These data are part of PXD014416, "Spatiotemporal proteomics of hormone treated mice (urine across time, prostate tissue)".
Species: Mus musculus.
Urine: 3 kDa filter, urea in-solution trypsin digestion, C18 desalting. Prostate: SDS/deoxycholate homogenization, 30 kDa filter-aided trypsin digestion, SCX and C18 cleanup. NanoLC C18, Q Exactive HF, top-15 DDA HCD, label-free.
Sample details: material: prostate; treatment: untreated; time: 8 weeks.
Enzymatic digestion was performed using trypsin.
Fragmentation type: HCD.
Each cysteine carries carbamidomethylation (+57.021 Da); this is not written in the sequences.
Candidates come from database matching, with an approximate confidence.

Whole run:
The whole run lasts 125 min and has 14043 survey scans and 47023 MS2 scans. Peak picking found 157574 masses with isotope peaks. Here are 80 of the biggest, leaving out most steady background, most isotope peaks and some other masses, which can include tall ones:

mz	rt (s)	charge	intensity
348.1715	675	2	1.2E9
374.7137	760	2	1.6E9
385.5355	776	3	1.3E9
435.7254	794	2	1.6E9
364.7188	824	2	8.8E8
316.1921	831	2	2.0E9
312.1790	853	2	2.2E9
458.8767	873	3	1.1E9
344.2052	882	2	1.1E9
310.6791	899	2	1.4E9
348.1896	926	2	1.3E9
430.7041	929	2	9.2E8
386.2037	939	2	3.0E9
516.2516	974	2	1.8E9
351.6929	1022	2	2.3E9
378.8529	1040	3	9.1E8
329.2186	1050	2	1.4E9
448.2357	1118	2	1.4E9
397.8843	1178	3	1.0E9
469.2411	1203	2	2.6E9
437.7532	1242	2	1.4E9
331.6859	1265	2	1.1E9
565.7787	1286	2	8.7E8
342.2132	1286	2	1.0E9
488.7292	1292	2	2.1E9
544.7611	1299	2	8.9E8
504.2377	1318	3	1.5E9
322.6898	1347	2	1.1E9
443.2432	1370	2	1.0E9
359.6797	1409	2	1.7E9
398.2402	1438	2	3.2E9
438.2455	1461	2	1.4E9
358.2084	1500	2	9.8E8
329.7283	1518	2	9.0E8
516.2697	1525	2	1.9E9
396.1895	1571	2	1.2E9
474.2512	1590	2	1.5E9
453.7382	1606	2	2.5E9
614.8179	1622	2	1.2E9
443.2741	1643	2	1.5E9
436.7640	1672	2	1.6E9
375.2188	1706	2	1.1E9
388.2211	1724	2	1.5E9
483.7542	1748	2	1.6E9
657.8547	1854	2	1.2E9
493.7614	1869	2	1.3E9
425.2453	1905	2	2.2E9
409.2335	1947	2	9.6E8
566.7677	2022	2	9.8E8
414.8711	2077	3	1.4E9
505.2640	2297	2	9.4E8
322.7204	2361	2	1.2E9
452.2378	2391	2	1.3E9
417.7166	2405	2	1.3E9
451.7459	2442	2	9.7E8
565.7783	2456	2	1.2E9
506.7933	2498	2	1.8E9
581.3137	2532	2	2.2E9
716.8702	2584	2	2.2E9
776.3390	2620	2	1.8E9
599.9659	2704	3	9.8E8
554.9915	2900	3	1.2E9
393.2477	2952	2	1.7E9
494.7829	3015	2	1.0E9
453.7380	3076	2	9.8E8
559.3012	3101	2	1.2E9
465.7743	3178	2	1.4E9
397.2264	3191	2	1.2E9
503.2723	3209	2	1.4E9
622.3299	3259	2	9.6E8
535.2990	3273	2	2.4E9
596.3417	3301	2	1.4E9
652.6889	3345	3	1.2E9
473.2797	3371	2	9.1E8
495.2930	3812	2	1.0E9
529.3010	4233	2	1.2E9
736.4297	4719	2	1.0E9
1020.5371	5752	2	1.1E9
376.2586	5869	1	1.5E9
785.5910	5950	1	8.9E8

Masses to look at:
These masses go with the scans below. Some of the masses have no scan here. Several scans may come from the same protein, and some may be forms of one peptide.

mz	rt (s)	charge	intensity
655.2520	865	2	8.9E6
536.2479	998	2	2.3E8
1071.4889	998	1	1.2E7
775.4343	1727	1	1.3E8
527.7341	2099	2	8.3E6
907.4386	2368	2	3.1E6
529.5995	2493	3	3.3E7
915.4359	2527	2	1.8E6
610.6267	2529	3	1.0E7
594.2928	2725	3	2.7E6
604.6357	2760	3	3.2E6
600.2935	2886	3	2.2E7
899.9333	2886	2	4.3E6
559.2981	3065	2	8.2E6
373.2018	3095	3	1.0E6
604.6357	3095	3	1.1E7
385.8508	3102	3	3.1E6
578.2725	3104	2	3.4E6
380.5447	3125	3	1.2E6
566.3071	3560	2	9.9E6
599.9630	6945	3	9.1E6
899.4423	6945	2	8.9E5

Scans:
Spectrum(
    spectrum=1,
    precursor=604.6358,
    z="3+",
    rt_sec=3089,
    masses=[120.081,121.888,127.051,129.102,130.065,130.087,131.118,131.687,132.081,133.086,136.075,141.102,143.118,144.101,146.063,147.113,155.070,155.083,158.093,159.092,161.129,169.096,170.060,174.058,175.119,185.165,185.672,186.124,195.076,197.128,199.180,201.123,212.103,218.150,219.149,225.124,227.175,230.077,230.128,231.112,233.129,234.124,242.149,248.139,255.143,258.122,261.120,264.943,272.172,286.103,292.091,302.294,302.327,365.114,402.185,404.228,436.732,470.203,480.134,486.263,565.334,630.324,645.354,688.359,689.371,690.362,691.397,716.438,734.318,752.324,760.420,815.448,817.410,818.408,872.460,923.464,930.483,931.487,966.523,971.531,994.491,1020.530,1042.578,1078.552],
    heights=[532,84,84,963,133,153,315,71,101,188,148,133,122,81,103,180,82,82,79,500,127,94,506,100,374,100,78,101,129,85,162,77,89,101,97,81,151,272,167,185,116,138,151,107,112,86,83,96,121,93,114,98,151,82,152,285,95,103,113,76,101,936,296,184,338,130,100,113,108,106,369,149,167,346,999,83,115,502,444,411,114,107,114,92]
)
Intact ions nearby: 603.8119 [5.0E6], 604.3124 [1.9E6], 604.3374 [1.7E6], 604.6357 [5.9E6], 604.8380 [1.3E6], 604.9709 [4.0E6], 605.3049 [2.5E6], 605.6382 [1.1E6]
Ranking: unassigned

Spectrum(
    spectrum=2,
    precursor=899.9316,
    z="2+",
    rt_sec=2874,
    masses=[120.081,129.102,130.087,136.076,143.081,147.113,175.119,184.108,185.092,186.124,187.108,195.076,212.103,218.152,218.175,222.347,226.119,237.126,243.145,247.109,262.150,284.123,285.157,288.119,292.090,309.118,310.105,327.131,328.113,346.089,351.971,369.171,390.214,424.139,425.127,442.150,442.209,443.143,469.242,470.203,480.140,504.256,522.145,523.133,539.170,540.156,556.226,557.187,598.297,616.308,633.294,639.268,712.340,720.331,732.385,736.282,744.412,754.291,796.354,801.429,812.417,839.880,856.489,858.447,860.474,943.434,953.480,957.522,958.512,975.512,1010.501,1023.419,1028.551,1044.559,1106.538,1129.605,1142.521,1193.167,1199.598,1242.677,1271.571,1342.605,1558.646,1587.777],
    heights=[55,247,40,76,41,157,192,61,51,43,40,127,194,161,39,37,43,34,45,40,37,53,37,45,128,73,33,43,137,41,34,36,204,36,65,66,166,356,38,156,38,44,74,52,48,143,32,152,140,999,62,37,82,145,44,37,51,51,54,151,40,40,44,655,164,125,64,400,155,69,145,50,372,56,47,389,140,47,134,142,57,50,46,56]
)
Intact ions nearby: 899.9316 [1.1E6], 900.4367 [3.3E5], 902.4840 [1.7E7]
Ranking:
1. NPN(deam)DDLTAVGGKPEGWK | almost certain, 99%
Source protein: Mucin-2 (Fcgbpl1, E9PVG8)
Fragment matches: y_1 = 147.113, y_3 = 390.214, y_5 = 616.308, y_6 = 744.412, y_7 = 801.429, y_8 = 858.447, y_9 = 957.522, y_10 = 1028.551, y_11 = 1129.605, y_12 = 1242.677, y_15 = 1587.777, b_2 = 212.103, b_3 = 327.131, b_4 = 442.150, b_5 = 557.187, y_1-H2O = 129.102, y_1-NH3 = 130.087, y_5-H2O = 598.297, b_2-NH3 = 195.076, b_3-H2O = 309.118, b_3-NH3 = 310.105, b_4-H2O = 424.139, b_4-NH3 = 425.127, b_5-H2O = 539.170, b_5-NH3 = 540.156, b_7-NH3 = 754.291, a_2 = 184.108, internal GK = 186.124, internal GGK = 243.145, internal PEG = 284.123, internal AVGG = 285.157, internal PN(deam)D = 328.113, internal N(deam)DD = 346.089, internal PN(deam)DD = 443.143, internal PEGW = 470.203, internal PN(deam)DDL = 556.226

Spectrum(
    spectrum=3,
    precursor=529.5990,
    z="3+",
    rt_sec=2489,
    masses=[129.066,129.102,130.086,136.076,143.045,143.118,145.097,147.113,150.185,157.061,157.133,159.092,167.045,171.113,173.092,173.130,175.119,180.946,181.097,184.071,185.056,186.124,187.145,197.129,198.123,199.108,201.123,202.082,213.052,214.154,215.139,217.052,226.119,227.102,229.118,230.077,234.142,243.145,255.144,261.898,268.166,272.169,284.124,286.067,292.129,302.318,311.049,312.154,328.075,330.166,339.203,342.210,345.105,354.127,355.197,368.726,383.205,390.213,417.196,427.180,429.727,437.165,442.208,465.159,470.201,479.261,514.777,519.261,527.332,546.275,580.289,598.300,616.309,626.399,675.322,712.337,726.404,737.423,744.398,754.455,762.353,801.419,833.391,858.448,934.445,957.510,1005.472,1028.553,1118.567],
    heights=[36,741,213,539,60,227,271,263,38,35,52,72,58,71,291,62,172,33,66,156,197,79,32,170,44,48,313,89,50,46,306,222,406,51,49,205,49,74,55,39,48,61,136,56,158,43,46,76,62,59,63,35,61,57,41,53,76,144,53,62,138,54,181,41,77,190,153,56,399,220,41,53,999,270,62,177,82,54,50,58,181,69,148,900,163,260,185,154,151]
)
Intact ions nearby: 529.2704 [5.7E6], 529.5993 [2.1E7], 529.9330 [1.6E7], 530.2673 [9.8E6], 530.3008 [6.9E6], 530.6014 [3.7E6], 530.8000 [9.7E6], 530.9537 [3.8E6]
Relative to scan 2, the neutral mass is about 212.07 Da lighter. Shared peaks include scan 2's y_1, y_3, y_5, y_6, y_7, y_8, y_9 and y_10. Shifted by that mass: that scan's b_4 to 230.077 (b_2 here), b_5 to 345.105 (b_3 here).
Ranking:
1. NDDLTAVGGKPEGWK | almost certain, 99%
Source protein: Mucin-2 (Fcgbpl1, E9PVG8)
Fragment matches: y_1 = 147.113, y_3 = 390.213, y_4 = 519.261, y_5 = 616.309, y_6 = 744.398, y_7 = 801.419, y_8 = 858.448, y_8++ = 429.727, y_9 = 957.510, y_9++ = 479.261, y_10 = 1028.553, y_10++ = 514.777, b_2 = 230.077, b_3 = 345.105, y_1-H2O = 129.102, y_1-NH3 = 130.086, y_5-H2O = 598.300, b_2-NH3 = 213.052, b_3-NH3 = 328.075, a_2 = 202.082, internal GGK = 243.145, internal PEG = 284.124, internal DLT-H2O = 312.154, internal DLT = 330.166, internal KPE = 355.197, internal PEGW = 470.201, imm. W = 159.092

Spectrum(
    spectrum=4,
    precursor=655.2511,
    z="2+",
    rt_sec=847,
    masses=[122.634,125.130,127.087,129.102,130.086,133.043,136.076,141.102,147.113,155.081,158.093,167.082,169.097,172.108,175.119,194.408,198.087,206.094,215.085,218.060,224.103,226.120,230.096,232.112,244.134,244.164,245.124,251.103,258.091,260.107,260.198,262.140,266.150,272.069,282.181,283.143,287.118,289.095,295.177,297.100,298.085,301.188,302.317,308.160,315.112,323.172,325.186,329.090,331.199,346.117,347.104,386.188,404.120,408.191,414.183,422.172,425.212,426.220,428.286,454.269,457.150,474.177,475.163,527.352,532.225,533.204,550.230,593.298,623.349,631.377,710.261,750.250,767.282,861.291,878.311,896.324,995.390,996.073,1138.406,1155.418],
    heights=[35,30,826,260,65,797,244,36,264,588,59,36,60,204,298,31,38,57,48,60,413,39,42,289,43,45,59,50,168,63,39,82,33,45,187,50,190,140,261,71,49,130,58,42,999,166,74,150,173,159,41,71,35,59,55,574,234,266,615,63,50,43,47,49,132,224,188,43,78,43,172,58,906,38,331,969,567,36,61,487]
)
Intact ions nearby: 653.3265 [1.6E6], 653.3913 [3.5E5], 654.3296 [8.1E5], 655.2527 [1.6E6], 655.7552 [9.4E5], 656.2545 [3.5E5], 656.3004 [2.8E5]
Ranking:
1. GPCVEGCQCDK | almost certain, 99%
Source protein: Mucin-2 (Fcgbpl1, E9PVG8)
Fragment matches: y_1 = 147.113, y_2 = 262.140, y_3 = 422.172, y_4 = 550.230, y_5 = 710.261, y_6 = 767.282, y_7 = 896.324, y_8 = 995.390, y_9 = 1155.418, b_2 = 155.081, b_3 = 315.112, b_4 = 414.183, y_1-H2O = 129.102, y_1-NH3 = 130.086, y_4-H2O = 532.225, y_4-NH3 = 533.204, y_6-NH3 = 750.250, y_7-H2O = 878.311, y_9-NH3 = 1138.406, b_3-H2O = 297.100, a_2 = 127.087, a_3 = 287.118, a_4 = 386.188, internal GC = 218.060, internal PC-CO = 230.096, internal CV-CO = 232.112, internal PC = 258.091, internal CV = 260.107, internal CQ = 289.095, internal EGC-H2O = 329.090, internal GCQ = 346.117, internal EGC = 347.104, internal EGCQ = 475.163, imm. C(cam) = 133.043

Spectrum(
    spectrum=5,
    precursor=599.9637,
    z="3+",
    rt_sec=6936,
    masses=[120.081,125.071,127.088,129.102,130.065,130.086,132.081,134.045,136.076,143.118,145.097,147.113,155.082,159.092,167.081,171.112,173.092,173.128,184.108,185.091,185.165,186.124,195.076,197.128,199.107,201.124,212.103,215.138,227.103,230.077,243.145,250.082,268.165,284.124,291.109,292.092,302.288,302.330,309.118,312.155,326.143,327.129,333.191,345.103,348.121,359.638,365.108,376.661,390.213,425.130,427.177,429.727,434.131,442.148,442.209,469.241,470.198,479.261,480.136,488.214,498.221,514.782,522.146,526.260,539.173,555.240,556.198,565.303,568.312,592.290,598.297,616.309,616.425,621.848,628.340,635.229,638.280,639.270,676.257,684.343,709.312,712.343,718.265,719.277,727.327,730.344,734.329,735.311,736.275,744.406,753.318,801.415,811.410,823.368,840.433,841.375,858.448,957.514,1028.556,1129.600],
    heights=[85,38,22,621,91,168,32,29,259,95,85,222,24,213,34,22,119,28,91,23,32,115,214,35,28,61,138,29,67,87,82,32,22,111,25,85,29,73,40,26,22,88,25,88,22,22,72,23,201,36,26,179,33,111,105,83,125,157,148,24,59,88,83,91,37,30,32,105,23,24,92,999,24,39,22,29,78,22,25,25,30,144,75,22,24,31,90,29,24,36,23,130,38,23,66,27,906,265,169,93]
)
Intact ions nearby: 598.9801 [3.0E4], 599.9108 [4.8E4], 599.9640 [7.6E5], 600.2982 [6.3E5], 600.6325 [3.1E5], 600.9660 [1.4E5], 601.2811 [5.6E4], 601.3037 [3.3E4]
Against scan 2, this peptide measures about 0.98 Da lighter. The peaks in common include that scan's y_1, y_3, y_5, y_6, y_8, y_9, y_10 and y_11. Moved by the same mass: that scan's b_3 to 326.143, b_5 to 556.198.
Ranking:
1. NPNDDLTAVGGKPEGWK | almost certain, 99%
Source protein: Mucin-2 (Fcgbpl1, E9PVG8)
Fragment matches: y_1 = 147.113, y_2 = 333.191, y_3 = 390.213, y_5 = 616.309, y_6 = 744.406, y_8 = 858.448, y_8++ = 429.727, y_9 = 957.514, y_9++ = 479.261, y_10 = 1028.556, y_10++ = 514.782, y_11 = 1129.600, y_11++ = 565.303, y_12++ = 621.848, b_2 = 212.103, b_3 = 326.143, b_5 = 556.198, b_8 = 841.375, y_1-H2O = 129.102, y_1-NH3 = 130.086, y_5-H2O = 598.297, y_8-H2O = 840.433, b_2-NH3 = 195.076, b_3-NH3 = 309.118, b_5-NH3 = 539.173, a_2 = 184.108, internal AV-CO = 143.118, internal TA-CO = 145.097, internal TA-H2O = 155.082, internal AV = 171.112, internal TA = 173.092, internal GK = 186.124, internal LT-H2O = 197.128, internal PE-CO = 199.107, internal LT = 215.138, internal PE = 227.103, internal ND = 230.077, internal GGK = 243.145, internal PEG = 284.124, internal PND = 327.129, internal NDD = 345.103, internal PNDDL = 555.240, imm. W = 159.092

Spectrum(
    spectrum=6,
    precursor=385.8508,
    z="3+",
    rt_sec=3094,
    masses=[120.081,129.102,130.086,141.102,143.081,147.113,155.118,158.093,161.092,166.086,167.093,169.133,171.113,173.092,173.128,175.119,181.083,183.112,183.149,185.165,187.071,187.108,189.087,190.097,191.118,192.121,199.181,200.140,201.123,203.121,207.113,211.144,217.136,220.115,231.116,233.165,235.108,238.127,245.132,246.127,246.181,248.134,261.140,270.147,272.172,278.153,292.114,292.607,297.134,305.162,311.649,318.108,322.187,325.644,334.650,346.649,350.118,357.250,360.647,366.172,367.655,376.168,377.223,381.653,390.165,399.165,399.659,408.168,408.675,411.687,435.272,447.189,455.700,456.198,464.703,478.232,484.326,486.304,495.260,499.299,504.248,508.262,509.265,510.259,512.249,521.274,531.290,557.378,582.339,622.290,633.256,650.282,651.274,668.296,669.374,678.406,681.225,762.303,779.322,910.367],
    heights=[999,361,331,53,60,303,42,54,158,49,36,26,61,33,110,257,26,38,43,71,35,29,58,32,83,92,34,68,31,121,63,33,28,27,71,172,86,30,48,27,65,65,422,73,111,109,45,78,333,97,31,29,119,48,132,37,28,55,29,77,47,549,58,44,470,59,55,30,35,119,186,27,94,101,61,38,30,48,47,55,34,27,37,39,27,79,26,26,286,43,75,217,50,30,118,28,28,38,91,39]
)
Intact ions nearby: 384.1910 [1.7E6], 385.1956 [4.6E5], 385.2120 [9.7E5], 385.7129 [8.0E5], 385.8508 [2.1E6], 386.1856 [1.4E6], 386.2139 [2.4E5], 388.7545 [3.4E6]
Ranking:
1. NLLVDGEMVK, carrying a calcium ion in place of two protons (+37.947 Da) at an undetermined site | highly likely, 90%
Source protein: Mucin-2 (Fcgbpl1, E9PVG8)
Fragment matches: y_1 = 147.113, y_2 = 246.181, y_3 = 377.223, y_7++ = 408.168, y_8++ = 464.703, b_6 = 650.282, b_7 = 779.322, b_8 = 910.367, y_1-H2O = 129.102, y_1-NH3 = 130.086, y_6-NH3++ = 350.118, y_7-H2O++ = 399.165, y_7-NH3++ = 399.659, y_8-H2O++ = 455.700, y_8-NH3++ = 456.198, y_9-H2O++ = 512.249, b_6-NH3 = 633.256, b_7-NH3 = 762.303, a_2 = 200.140, a_6 = 622.290

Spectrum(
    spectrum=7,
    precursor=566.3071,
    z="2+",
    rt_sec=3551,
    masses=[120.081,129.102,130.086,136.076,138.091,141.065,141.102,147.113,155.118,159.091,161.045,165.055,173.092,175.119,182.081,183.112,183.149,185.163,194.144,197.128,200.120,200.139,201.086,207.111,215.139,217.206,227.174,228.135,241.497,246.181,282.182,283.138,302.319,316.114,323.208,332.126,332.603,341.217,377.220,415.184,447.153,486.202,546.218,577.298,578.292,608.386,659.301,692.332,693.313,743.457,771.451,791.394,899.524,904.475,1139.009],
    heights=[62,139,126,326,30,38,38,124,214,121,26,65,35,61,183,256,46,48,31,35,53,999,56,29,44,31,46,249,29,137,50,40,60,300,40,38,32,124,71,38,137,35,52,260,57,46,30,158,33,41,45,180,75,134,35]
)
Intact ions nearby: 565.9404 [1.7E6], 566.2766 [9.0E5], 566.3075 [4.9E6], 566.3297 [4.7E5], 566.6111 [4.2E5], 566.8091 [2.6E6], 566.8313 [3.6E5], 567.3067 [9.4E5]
Compared with scan 6, this peptide measures about 23.93 Da lighter. Recurring here: scan 6's y_1, y_2 and y_3.
Ranking:
1. NLLVDGE(me)MVK | highly likely, 85%
2. another sequence or form | less likely, 15%
Source protein: Mucin-2 (Fcgbpl1, E9PVG8)
Fragment matches: y_1 = 147.113, y_2 = 246.181, y_3 = 377.220, y_5 = 577.298, y_6 = 692.332, y_7 = 791.394, y_8 = 904.475, b_2 = 228.135, b_3 = 341.217, y_1-H2O = 129.102, y_1-NH3 = 130.086, b_3-H2O = 323.208, a_2 = 200.139, internal GE(me)-CO = 173.092, internal GE(me) = 201.086, internal LL = 227.174, internal DGE(me) = 316.114, internal GE(me)M = 332.126, internal VDGE(me) = 415.184, internal DGE(me)M = 447.153

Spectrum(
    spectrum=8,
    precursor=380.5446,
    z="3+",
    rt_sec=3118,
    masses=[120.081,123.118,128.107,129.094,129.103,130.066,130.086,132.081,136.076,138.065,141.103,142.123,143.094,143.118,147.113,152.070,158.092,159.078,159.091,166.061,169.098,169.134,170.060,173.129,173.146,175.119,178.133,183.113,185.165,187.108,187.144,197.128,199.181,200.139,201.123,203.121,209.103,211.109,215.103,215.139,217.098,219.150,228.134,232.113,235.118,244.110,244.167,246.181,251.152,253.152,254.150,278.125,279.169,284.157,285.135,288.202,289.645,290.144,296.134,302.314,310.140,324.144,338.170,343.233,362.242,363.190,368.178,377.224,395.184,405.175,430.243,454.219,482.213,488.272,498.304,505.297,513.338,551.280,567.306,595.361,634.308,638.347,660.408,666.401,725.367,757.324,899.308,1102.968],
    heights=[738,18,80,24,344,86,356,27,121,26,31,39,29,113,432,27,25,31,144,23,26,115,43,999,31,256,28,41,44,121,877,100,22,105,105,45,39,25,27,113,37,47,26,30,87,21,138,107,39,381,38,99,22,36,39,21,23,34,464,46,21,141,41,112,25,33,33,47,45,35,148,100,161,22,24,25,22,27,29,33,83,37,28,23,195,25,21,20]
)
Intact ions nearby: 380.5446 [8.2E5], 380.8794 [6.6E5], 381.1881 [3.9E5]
Ranking:
1. SLTLSAHWPK | almost certain, 99%
Source protein: Mucin-2 (Fcgbpl1, E9PVG8)
Fragment matches: y_1 = 147.113, y_2 = 244.167, y_3 = 430.243, y_4 = 567.306, y_4++ = 284.157, y_5 = 638.347, y_6 = 725.367, y_6++ = 363.190, b_2 = 201.123, y_1-H2O = 129.103, y_1-NH3 = 130.086, b_2-H2O = 183.113, a_2 = 173.129, internal SAH-H2O = 278.125, internal SAH = 296.134, internal AHW = 395.184, internal SAHW = 482.213, imm. W = 159.091

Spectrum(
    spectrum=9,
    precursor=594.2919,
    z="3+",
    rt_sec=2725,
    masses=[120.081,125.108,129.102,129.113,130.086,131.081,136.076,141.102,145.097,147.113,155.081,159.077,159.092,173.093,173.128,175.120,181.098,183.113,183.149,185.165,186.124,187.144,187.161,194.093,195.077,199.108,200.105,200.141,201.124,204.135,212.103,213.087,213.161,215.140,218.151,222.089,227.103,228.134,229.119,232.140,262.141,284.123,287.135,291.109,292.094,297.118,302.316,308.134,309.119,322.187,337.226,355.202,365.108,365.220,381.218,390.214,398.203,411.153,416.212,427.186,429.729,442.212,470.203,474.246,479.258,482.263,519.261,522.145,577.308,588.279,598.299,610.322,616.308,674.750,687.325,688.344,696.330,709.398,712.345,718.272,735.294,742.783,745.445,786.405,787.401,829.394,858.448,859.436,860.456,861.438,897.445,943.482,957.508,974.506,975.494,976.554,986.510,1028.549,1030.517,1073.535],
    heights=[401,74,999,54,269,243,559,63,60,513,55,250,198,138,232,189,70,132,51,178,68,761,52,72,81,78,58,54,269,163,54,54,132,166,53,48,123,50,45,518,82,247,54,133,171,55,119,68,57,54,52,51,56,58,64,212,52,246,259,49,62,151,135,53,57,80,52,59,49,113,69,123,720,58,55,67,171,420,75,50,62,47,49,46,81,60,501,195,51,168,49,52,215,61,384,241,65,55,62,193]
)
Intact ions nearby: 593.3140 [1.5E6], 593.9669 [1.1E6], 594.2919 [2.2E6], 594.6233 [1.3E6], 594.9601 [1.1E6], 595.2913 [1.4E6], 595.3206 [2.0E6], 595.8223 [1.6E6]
Ranking:
1. NPN(-nh3)DDLTAVGGKPEGWK | less likely, 30%
2. N(-nh3)PNDDLTAVGGKPEGWK | less likely, 5%
3. another sequence or form | more likely than not, 65%
Positional isomers that this scan does not fully resolve.
Source protein: Mucin-2 (Fcgbpl1, E9PVG8), if the peptide is right
Fragment matches, assuming the first: y_1 = 147.113, y_3 = 390.214, y_4 = 519.261, y_5 = 616.308, y_8 = 858.448, y_8++ = 429.729, y_9 = 957.508, y_9++ = 479.258, y_10 = 1028.549, b_2 = 212.103, b_3 = 309.119, b_14++ = 696.330, y_1-H2O = 129.102, y_1-NH3 = 130.086, y_5-H2O = 598.299, b_2-H2O = 194.093, b_2-NH3 = 195.077, b_3-H2O = 291.109, b_3-NH3 = 292.094, b_5-NH3 = 522.145, b_7-H2O = 735.294, b_14-H2O++ = 687.325, precursor-H2O+++ = 588.279, internal AVG = 228.134, internal PEG = 284.123, internal PEGW = 470.203, imm. W = 159.092

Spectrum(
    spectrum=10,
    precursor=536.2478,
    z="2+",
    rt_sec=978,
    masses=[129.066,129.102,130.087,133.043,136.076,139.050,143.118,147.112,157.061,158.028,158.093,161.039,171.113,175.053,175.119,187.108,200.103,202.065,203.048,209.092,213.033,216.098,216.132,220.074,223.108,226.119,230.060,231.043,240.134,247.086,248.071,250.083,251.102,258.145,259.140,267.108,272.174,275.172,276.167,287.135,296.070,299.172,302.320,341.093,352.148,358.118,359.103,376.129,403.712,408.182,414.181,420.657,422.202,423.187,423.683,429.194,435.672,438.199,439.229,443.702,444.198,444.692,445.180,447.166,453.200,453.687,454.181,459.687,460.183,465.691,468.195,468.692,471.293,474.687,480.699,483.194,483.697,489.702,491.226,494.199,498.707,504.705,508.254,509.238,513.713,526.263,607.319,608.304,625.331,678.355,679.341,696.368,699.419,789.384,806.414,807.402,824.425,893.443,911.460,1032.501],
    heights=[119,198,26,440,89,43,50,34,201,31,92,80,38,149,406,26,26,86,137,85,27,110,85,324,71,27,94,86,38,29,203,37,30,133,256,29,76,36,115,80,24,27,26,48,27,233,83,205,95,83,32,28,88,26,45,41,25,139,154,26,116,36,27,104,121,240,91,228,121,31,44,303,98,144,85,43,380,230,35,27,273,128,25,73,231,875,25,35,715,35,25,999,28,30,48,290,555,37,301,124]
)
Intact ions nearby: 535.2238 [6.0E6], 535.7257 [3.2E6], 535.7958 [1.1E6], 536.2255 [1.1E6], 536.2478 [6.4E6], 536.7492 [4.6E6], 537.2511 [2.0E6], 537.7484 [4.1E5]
Ranking:
1. CSQAVSYTR | almost certain, 99%
Source protein: Mucin-2 (Fcgbpl1, E9PVG8)
Fragment matches: y_1 = 175.119, y_2 = 276.167, y_3 = 439.229, y_4 = 526.263, y_5 = 625.331, y_6 = 696.368, y_7 = 824.425, y_8 = 911.460, b_2 = 248.071, b_3 = 376.129, b_4 = 447.166, y_1-NH3 = 158.093, y_2-NH3 = 259.140, y_3-NH3 = 422.202, y_4-H2O = 508.254, y_4-NH3 = 509.238, y_5-H2O = 607.319, y_5-NH3 = 608.304, y_6-H2O = 678.355, y_6-NH3 = 679.341, y_7-H2O = 806.414, y_7-NH3 = 807.402, y_7-H2O++ = 403.712, y_8-H2O = 893.443, b_2-H2O = 230.060, b_3-H2O = 358.118, b_3-NH3 = 359.103, a_1 = 133.043, a_2 = 220.074, internal AV-CO = 143.118, internal AV = 171.113, internal VS = 187.108, internal QA = 200.103, internal SQ = 216.098, internal SY-CO = 223.108, internal AVS-H2O = 240.134, internal SY = 251.102, internal AVS = 258.145, internal SQA = 287.135, internal QAV = 299.172, internal SYT = 352.148, imm. Y = 136.076

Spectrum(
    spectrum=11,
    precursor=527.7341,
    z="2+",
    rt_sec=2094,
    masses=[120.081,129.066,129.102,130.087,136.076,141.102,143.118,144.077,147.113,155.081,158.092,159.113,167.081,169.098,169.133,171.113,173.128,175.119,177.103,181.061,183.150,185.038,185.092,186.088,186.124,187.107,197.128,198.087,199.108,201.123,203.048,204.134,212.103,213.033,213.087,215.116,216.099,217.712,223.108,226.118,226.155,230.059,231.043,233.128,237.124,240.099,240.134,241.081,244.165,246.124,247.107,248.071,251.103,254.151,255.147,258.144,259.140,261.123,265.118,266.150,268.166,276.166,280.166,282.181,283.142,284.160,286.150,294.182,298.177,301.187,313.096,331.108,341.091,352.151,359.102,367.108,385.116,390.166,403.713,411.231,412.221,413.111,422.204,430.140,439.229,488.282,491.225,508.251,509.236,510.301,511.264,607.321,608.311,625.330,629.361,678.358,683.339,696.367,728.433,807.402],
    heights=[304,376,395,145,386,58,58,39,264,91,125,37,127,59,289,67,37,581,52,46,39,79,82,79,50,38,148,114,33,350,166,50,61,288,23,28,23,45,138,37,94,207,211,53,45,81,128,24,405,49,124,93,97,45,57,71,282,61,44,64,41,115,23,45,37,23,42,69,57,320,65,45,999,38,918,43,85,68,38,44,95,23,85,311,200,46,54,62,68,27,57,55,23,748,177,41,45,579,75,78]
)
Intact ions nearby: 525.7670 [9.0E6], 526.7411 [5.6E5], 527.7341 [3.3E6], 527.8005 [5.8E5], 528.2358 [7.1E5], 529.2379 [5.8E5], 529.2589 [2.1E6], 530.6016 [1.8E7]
Compared with scan 10, this peptide measures about 17.03 Da lighter. Recurring here: that scan's b_2, y_1, y_2, y_3, y_5 and y_6. Shifted by that mass: scan 10's b_3 to 359.102, b_4 to 430.140, y_7 to 807.402.
Ranking:
1. CSQ(-nh3)AVSYTR | more likely than not, 75%
2. another sequence or form | less likely, 25%
Source protein: Mucin-2 (Fcgbpl1, E9PVG8), if the peptide is right
Fragment matches: y_1 = 175.119, y_2 = 276.166, y_3 = 439.229, y_5 = 625.330, y_6 = 696.367, y_7 = 807.402, b_2 = 248.071, b_3 = 359.102, b_4 = 430.140, y_1-NH3 = 158.092, y_2-NH3 = 259.140, y_3-NH3 = 422.204, y_4-H2O = 508.251, y_4-NH3 = 509.236, y_5-H2O = 607.321, y_6-H2O = 678.358, b_2-H2O = 230.059, b_3-H2O = 341.091, b_4-NH3 = 413.111, a_3 = 331.108, internal AV-CO = 143.118, internal VS-CO = 159.113, internal VS-H2O = 169.098, internal AV = 171.113, internal VS = 187.107, internal SY-CO = 223.108, internal YT-CO = 237.124, internal AVS-H2O = 240.134, internal YT-H2O = 247.107, internal SY = 251.103, internal AVS = 258.144, internal YT = 265.118, internal SYT = 352.151, imm. Y = 136.076

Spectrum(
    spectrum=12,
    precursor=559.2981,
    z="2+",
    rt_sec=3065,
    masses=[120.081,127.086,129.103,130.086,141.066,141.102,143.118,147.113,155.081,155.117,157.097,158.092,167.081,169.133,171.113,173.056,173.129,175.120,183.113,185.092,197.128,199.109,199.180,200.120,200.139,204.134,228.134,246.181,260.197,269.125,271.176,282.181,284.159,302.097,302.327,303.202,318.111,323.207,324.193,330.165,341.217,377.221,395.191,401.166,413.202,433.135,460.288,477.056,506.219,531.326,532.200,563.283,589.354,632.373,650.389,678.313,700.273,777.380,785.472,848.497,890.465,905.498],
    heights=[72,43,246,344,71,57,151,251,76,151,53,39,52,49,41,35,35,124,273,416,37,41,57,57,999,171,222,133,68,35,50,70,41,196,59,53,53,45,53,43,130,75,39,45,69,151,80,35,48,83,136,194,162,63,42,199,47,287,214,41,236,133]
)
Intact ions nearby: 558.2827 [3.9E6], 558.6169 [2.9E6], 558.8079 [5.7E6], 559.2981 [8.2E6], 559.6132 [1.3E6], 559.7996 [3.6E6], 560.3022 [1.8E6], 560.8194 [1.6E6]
Against scan 7, this peptide measures about 14.02 Da lighter. The peaks in common include scan 7's b_2, b_3, y_1, y_2 and y_3. Moved by the same mass: scan 7's y_5 to 563.283, y_6 to 678.313, y_7 to 777.380, y_8 to 890.465.
Ranking:
1. NLLVDGEMVK | almost certain, 99%
Source protein: Mucin-2 (Fcgbpl1, E9PVG8)
Fragment matches: y_1 = 147.113, y_2 = 246.181, y_3 = 377.221, y_5 = 563.283, y_6 = 678.313, y_7 = 777.380, y_8 = 890.465, b_2 = 228.134, b_3 = 341.217, y_1-H2O = 129.103, y_1-NH3 = 130.086, b_3-H2O = 323.207, b_3-NH3 = 324.193, a_2 = 200.139, internal DG = 173.056, internal DGE = 302.097, internal GEM = 318.111, internal VDGE = 401.166, internal DGEM = 433.135
Further peaks fit a co-eluting peptide: LDSHSCLEVTAATLR [z=3] - y_1 = 175.120, y_4 = 460.288, y_5 = 531.326, y_6 = 632.373, b_6 = 700.273

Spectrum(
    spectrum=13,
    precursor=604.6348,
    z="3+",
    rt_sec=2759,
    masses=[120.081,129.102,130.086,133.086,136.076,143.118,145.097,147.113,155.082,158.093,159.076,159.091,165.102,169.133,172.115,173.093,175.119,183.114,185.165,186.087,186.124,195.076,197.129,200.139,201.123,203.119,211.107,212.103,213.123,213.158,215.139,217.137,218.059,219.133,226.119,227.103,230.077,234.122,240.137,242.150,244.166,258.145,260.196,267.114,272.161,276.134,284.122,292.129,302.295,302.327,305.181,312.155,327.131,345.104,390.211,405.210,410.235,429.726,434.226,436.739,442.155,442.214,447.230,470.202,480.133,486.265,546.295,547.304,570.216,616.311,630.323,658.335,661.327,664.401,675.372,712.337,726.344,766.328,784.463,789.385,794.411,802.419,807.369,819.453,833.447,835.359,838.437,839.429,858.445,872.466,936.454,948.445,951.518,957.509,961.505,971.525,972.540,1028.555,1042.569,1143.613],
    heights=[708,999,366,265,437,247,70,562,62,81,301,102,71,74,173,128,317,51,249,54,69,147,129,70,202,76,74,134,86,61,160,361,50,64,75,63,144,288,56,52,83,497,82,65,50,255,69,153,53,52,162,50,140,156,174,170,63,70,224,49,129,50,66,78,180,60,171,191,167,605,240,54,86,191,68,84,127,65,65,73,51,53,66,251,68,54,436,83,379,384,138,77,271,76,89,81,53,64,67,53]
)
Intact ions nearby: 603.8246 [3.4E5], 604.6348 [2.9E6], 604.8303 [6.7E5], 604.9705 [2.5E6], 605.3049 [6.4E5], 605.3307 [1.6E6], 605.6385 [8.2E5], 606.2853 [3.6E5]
Ranking:
1. NPND(me)DLTAVGGKPEGWK | less likely, 30%
2. NPNDD(me)LTAVGGKPEGWK | less likely, 25%
3. NPNDDLTAVGGKPE(me)GWK | less likely, 25%
4. NPNDDLTAVGGK(me)PEGWK | less likely, 10%
5. another sequence or form | less likely, 10%
Positional isomers that this scan does not fully resolve.
Source protein: Mucin-2 (Fcgbpl1, E9PVG8)
Fragment matches, assuming the first: y_1 = 147.113, y_3 = 390.211, y_5 = 616.311, y_8 = 858.445, y_8++ = 429.726, y_9 = 957.509, y_10 = 1028.555, b_2 = 212.103, b_5 = 570.216, y_1-H2O = 129.102, y_1-NH3 = 130.086, b_2-NH3 = 195.076, b_7-H2O = 766.328, imm. W = 159.091

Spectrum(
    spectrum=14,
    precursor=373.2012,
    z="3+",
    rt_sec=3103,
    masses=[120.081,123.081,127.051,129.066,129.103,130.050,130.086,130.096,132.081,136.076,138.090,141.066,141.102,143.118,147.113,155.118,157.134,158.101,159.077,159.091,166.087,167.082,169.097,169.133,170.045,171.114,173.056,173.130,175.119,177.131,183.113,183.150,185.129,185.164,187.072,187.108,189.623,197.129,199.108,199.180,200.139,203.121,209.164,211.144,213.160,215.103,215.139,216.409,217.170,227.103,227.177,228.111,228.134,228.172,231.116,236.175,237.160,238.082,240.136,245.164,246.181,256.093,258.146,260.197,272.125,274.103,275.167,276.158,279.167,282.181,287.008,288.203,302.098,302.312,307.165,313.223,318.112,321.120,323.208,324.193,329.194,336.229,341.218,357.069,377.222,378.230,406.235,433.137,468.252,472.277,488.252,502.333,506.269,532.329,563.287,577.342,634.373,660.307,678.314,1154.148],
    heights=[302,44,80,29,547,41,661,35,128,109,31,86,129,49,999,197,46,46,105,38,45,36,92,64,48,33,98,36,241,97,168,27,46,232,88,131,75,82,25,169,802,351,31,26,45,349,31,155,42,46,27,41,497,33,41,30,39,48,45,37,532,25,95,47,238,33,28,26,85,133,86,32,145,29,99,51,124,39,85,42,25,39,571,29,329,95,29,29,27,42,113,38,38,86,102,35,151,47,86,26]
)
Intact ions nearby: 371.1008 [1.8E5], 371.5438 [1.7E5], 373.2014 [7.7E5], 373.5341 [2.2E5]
The same neutral mass as scan 12, in a different charge state. Recurring here: scan 12's b_2, b_3, y_1, y_2, y_3, y_5 and y_6.
Ranking:
1. NLLVDGEMVK | almost certain, 99%
Source protein: Mucin-2 (Fcgbpl1, E9PVG8)
Fragment matches: y_1 = 147.113, y_2 = 246.181, y_3 = 377.222, y_4 = 506.269, y_5 = 563.287, y_6 = 678.314, b_2 = 228.134, b_3 = 341.218, y_1-H2O = 129.103, y_1-NH3 = 130.086, y_2-H2O = 228.172, y_4-H2O = 488.252, y_6-H2O = 660.307, b_3-H2O = 323.208, b_3-NH3 = 324.193, a_2 = 200.139, a_3 = 313.223, internal GE-CO = 159.077, internal DG = 173.056, internal LV-CO = 185.164, internal GE = 187.072, internal VD-CO = 187.108, internal LL-CO = 199.180, internal MV-CO = 203.121, internal LV = 213.160, internal VD = 215.103, internal LL = 227.177, internal MV = 231.116, internal VDG = 272.125, internal DGE = 302.098, internal GEM = 318.112, internal DGEM = 433.137

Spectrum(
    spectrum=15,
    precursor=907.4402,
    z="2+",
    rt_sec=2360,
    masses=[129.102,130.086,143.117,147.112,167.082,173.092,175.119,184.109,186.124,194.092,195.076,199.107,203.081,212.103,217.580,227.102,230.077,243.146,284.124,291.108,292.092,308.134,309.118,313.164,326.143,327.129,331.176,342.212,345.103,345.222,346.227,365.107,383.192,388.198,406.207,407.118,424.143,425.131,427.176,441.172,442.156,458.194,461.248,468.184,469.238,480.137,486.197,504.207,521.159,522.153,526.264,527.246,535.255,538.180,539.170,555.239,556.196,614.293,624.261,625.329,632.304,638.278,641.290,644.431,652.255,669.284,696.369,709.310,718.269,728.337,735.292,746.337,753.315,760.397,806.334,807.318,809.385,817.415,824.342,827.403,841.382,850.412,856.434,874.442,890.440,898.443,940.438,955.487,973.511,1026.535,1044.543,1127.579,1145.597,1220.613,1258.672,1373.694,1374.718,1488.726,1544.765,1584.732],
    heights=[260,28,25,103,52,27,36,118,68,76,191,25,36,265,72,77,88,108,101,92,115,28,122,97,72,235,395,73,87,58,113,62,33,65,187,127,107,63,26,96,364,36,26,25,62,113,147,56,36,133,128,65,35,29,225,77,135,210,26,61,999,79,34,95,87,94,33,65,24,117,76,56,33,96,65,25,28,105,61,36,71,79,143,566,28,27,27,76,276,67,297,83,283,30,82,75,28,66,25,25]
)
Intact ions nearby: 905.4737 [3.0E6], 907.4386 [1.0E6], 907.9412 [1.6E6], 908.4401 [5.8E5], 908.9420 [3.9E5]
Compared with scan 5, this peptide measures about 16.00 Da heavier. The peaks in common include scan 5's b_2, b_3, b_5 and y_1. Shifted by that mass: scan 5's y_3 to 406.207, y_5 to 632.304, y_6 to 760.397, y_8 to 874.442, y_9 to 973.511.
Ranking:
1. NPNDDLTAVGGKPEGW(ox)K | more likely than not, 75%
2. another sequence or form | less likely, 25%
Source protein: Mucin-2 (Fcgbpl1, E9PVG8), if the peptide is right
Fragment matches: y_1 = 147.112, y_3 = 406.207, y_4 = 535.255, y_5 = 632.304, y_6 = 760.397, y_7 = 817.415, y_8 = 874.442, y_9 = 973.511, y_10 = 1044.543, y_11 = 1145.597, y_12 = 1258.672, y_13 = 1373.694, y_14 = 1488.726, y_16++ = 850.412, b_2 = 212.103, b_3 = 326.143, b_4 = 441.172, b_5 = 556.196, b_6 = 669.284, b_9 = 940.438, y_1-H2O = 129.102, y_1-NH3 = 130.086, y_2-H2O = 331.176, y_3-H2O = 388.198, y_5-H2O = 614.293, y_8-H2O = 856.434, y_9-H2O = 955.487, y_10-H2O = 1026.535, y_11-H2O = 1127.579, b_2-H2O = 194.092, b_2-NH3 = 195.076, b_3-H2O = 308.134, b_3-NH3 = 309.118, b_4-NH3 = 424.143, b_5-H2O = 538.180, b_5-NH3 = 539.170, b_6-NH3 = 652.255, b_7-NH3 = 753.315, b_8-NH3 = 824.342, a_2 = 184.109, a_6 = 641.290, precursor-H2O++ = 898.443, internal TA = 173.092, internal GK = 186.124, internal PE-CO = 199.107, internal PE = 227.102, internal ND = 230.077, internal GGK = 243.146, internal PEG = 284.124, internal PND = 327.129, internal VGGK = 342.212, internal NDD = 345.103, internal PNDD = 442.156, internal PEGW(ox) = 486.197, internal PNDDL = 555.239

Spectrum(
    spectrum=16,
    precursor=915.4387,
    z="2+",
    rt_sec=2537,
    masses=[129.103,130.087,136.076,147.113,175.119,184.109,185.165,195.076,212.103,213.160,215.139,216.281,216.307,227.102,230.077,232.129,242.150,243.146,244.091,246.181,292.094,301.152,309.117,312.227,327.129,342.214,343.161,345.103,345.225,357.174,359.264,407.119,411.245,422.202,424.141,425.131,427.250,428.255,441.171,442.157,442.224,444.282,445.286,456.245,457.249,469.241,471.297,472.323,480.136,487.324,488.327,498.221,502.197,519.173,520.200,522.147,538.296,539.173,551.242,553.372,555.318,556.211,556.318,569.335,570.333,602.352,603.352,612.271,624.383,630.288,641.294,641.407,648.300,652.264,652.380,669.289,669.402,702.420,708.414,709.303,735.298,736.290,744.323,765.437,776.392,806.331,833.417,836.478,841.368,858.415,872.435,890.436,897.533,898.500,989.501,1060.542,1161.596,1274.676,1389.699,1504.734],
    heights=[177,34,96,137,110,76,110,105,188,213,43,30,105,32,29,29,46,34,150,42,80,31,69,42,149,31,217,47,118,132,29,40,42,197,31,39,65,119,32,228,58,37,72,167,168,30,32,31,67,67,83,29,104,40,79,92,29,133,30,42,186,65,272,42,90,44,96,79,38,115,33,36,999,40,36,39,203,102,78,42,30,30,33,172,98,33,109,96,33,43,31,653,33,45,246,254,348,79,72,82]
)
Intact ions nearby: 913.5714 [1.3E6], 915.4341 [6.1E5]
Relative to scan 5, the neutral mass is about 31.99 Da heavier. Shared peaks include scan 5's b_2, b_8 and y_1. Moved by the same mass: scan 5's y_3 to 422.202, y_5 to 648.300, y_6 to 776.392, y_8 to 890.436, y_9 to 989.501.
Ranking:
1. NPNDDLTAVGGKPEGW(diox)K | highly likely, 90%
Source protein: Mucin-2 (Fcgbpl1, E9PVG8)
Fragment matches: y_1 = 147.113, y_3 = 422.202, y_4 = 551.242, y_5 = 648.300, y_6 = 776.392, y_7 = 833.417, y_8 = 890.436, y_9 = 989.501, y_10 = 1060.542, y_11 = 1161.596, y_12 = 1274.676, y_13 = 1389.699, y_14 = 1504.734, y_16++ = 858.415, b_2 = 212.103, b_4 = 441.171, b_6 = 669.289, b_8 = 841.368, y_1-H2O = 129.103, y_1-NH3 = 130.087, y_5-H2O = 630.288, y_8-H2O = 872.435, b_2-NH3 = 195.076, b_3-NH3 = 309.117, b_4-NH3 = 424.141, b_5-NH3 = 539.173, b_6-NH3 = 652.264, a_2 = 184.109, internal LT = 215.139, internal PE = 227.102, internal ND = 230.077, internal GGK = 243.146, internal PND = 327.129, internal VGGK = 342.214, internal NDD = 345.103, internal PNDD = 442.157, internal PEGW(diox) = 502.197

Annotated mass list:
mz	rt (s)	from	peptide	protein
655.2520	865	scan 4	GPCVEGCQCDK	Fcgbpl1
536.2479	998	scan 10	CSQAVSYTR	Fcgbpl1
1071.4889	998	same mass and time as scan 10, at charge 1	CSQAVSYTR	Fcgbpl1
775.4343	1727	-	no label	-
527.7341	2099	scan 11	CSQ(-nh3)AVSYTR (uncertain)	Fcgbpl1, if the peptide is right
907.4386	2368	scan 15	NPNDDLTAVGGKPEGW(ox)K (uncertain)	Fcgbpl1, if the peptide is right
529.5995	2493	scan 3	NDDLTAVGGKPEGWK	Fcgbpl1
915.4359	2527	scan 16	NPNDDLTAVGGKPEGW(diox)K	Fcgbpl1
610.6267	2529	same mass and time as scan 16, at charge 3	NPNDDLTAVGGKPEGW(diox)K	Fcgbpl1
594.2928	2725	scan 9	NPN(-nh3)DDLTAVGGKPEGWK (only a guess)	Fcgbpl1, if the peptide is right
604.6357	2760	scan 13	NPND(me)DLTAVGGKPEGWK (site uncertain)	Fcgbpl1
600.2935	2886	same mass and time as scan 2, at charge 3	NPN(deam)DDLTAVGGKPEGWK	Fcgbpl1
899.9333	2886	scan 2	NPN(deam)DDLTAVGGKPEGWK	Fcgbpl1
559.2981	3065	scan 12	NLLVDGEMVK	Fcgbpl1
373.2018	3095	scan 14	NLLVDGEMVK	Fcgbpl1
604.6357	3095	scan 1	no label	-
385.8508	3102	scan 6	NLLVDGEMVK, carrying a calcium ion in place of two protons (+37.947 Da) at an undetermined site	Fcgbpl1
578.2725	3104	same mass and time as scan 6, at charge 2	NLLVDGEMVK plus a calcium ion in place of two protons (+37.947 Da), site not determined	Fcgbpl1
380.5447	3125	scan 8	SLTLSAHWPK	Fcgbpl1
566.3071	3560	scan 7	NLLVDGE(me)MVK	Fcgbpl1
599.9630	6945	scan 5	NPNDDLTAVGGKPEGWK	Fcgbpl1
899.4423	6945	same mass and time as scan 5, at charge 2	NPNDDLTAVGGKPEGWK	Fcgbpl1

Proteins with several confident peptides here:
- Scans 2, 3, 4, 5, 6, 7, 8, 10, 12, 13, 14 and 16: 6 peptides of Mucin-2 (Fcgbpl1, E9PVG8). These scans cover residues 1560-1570, 1701-1709, 1719-1738 and 1796-1812 of its 2581 residues. Scans 9, 11 and 15 may belong here too.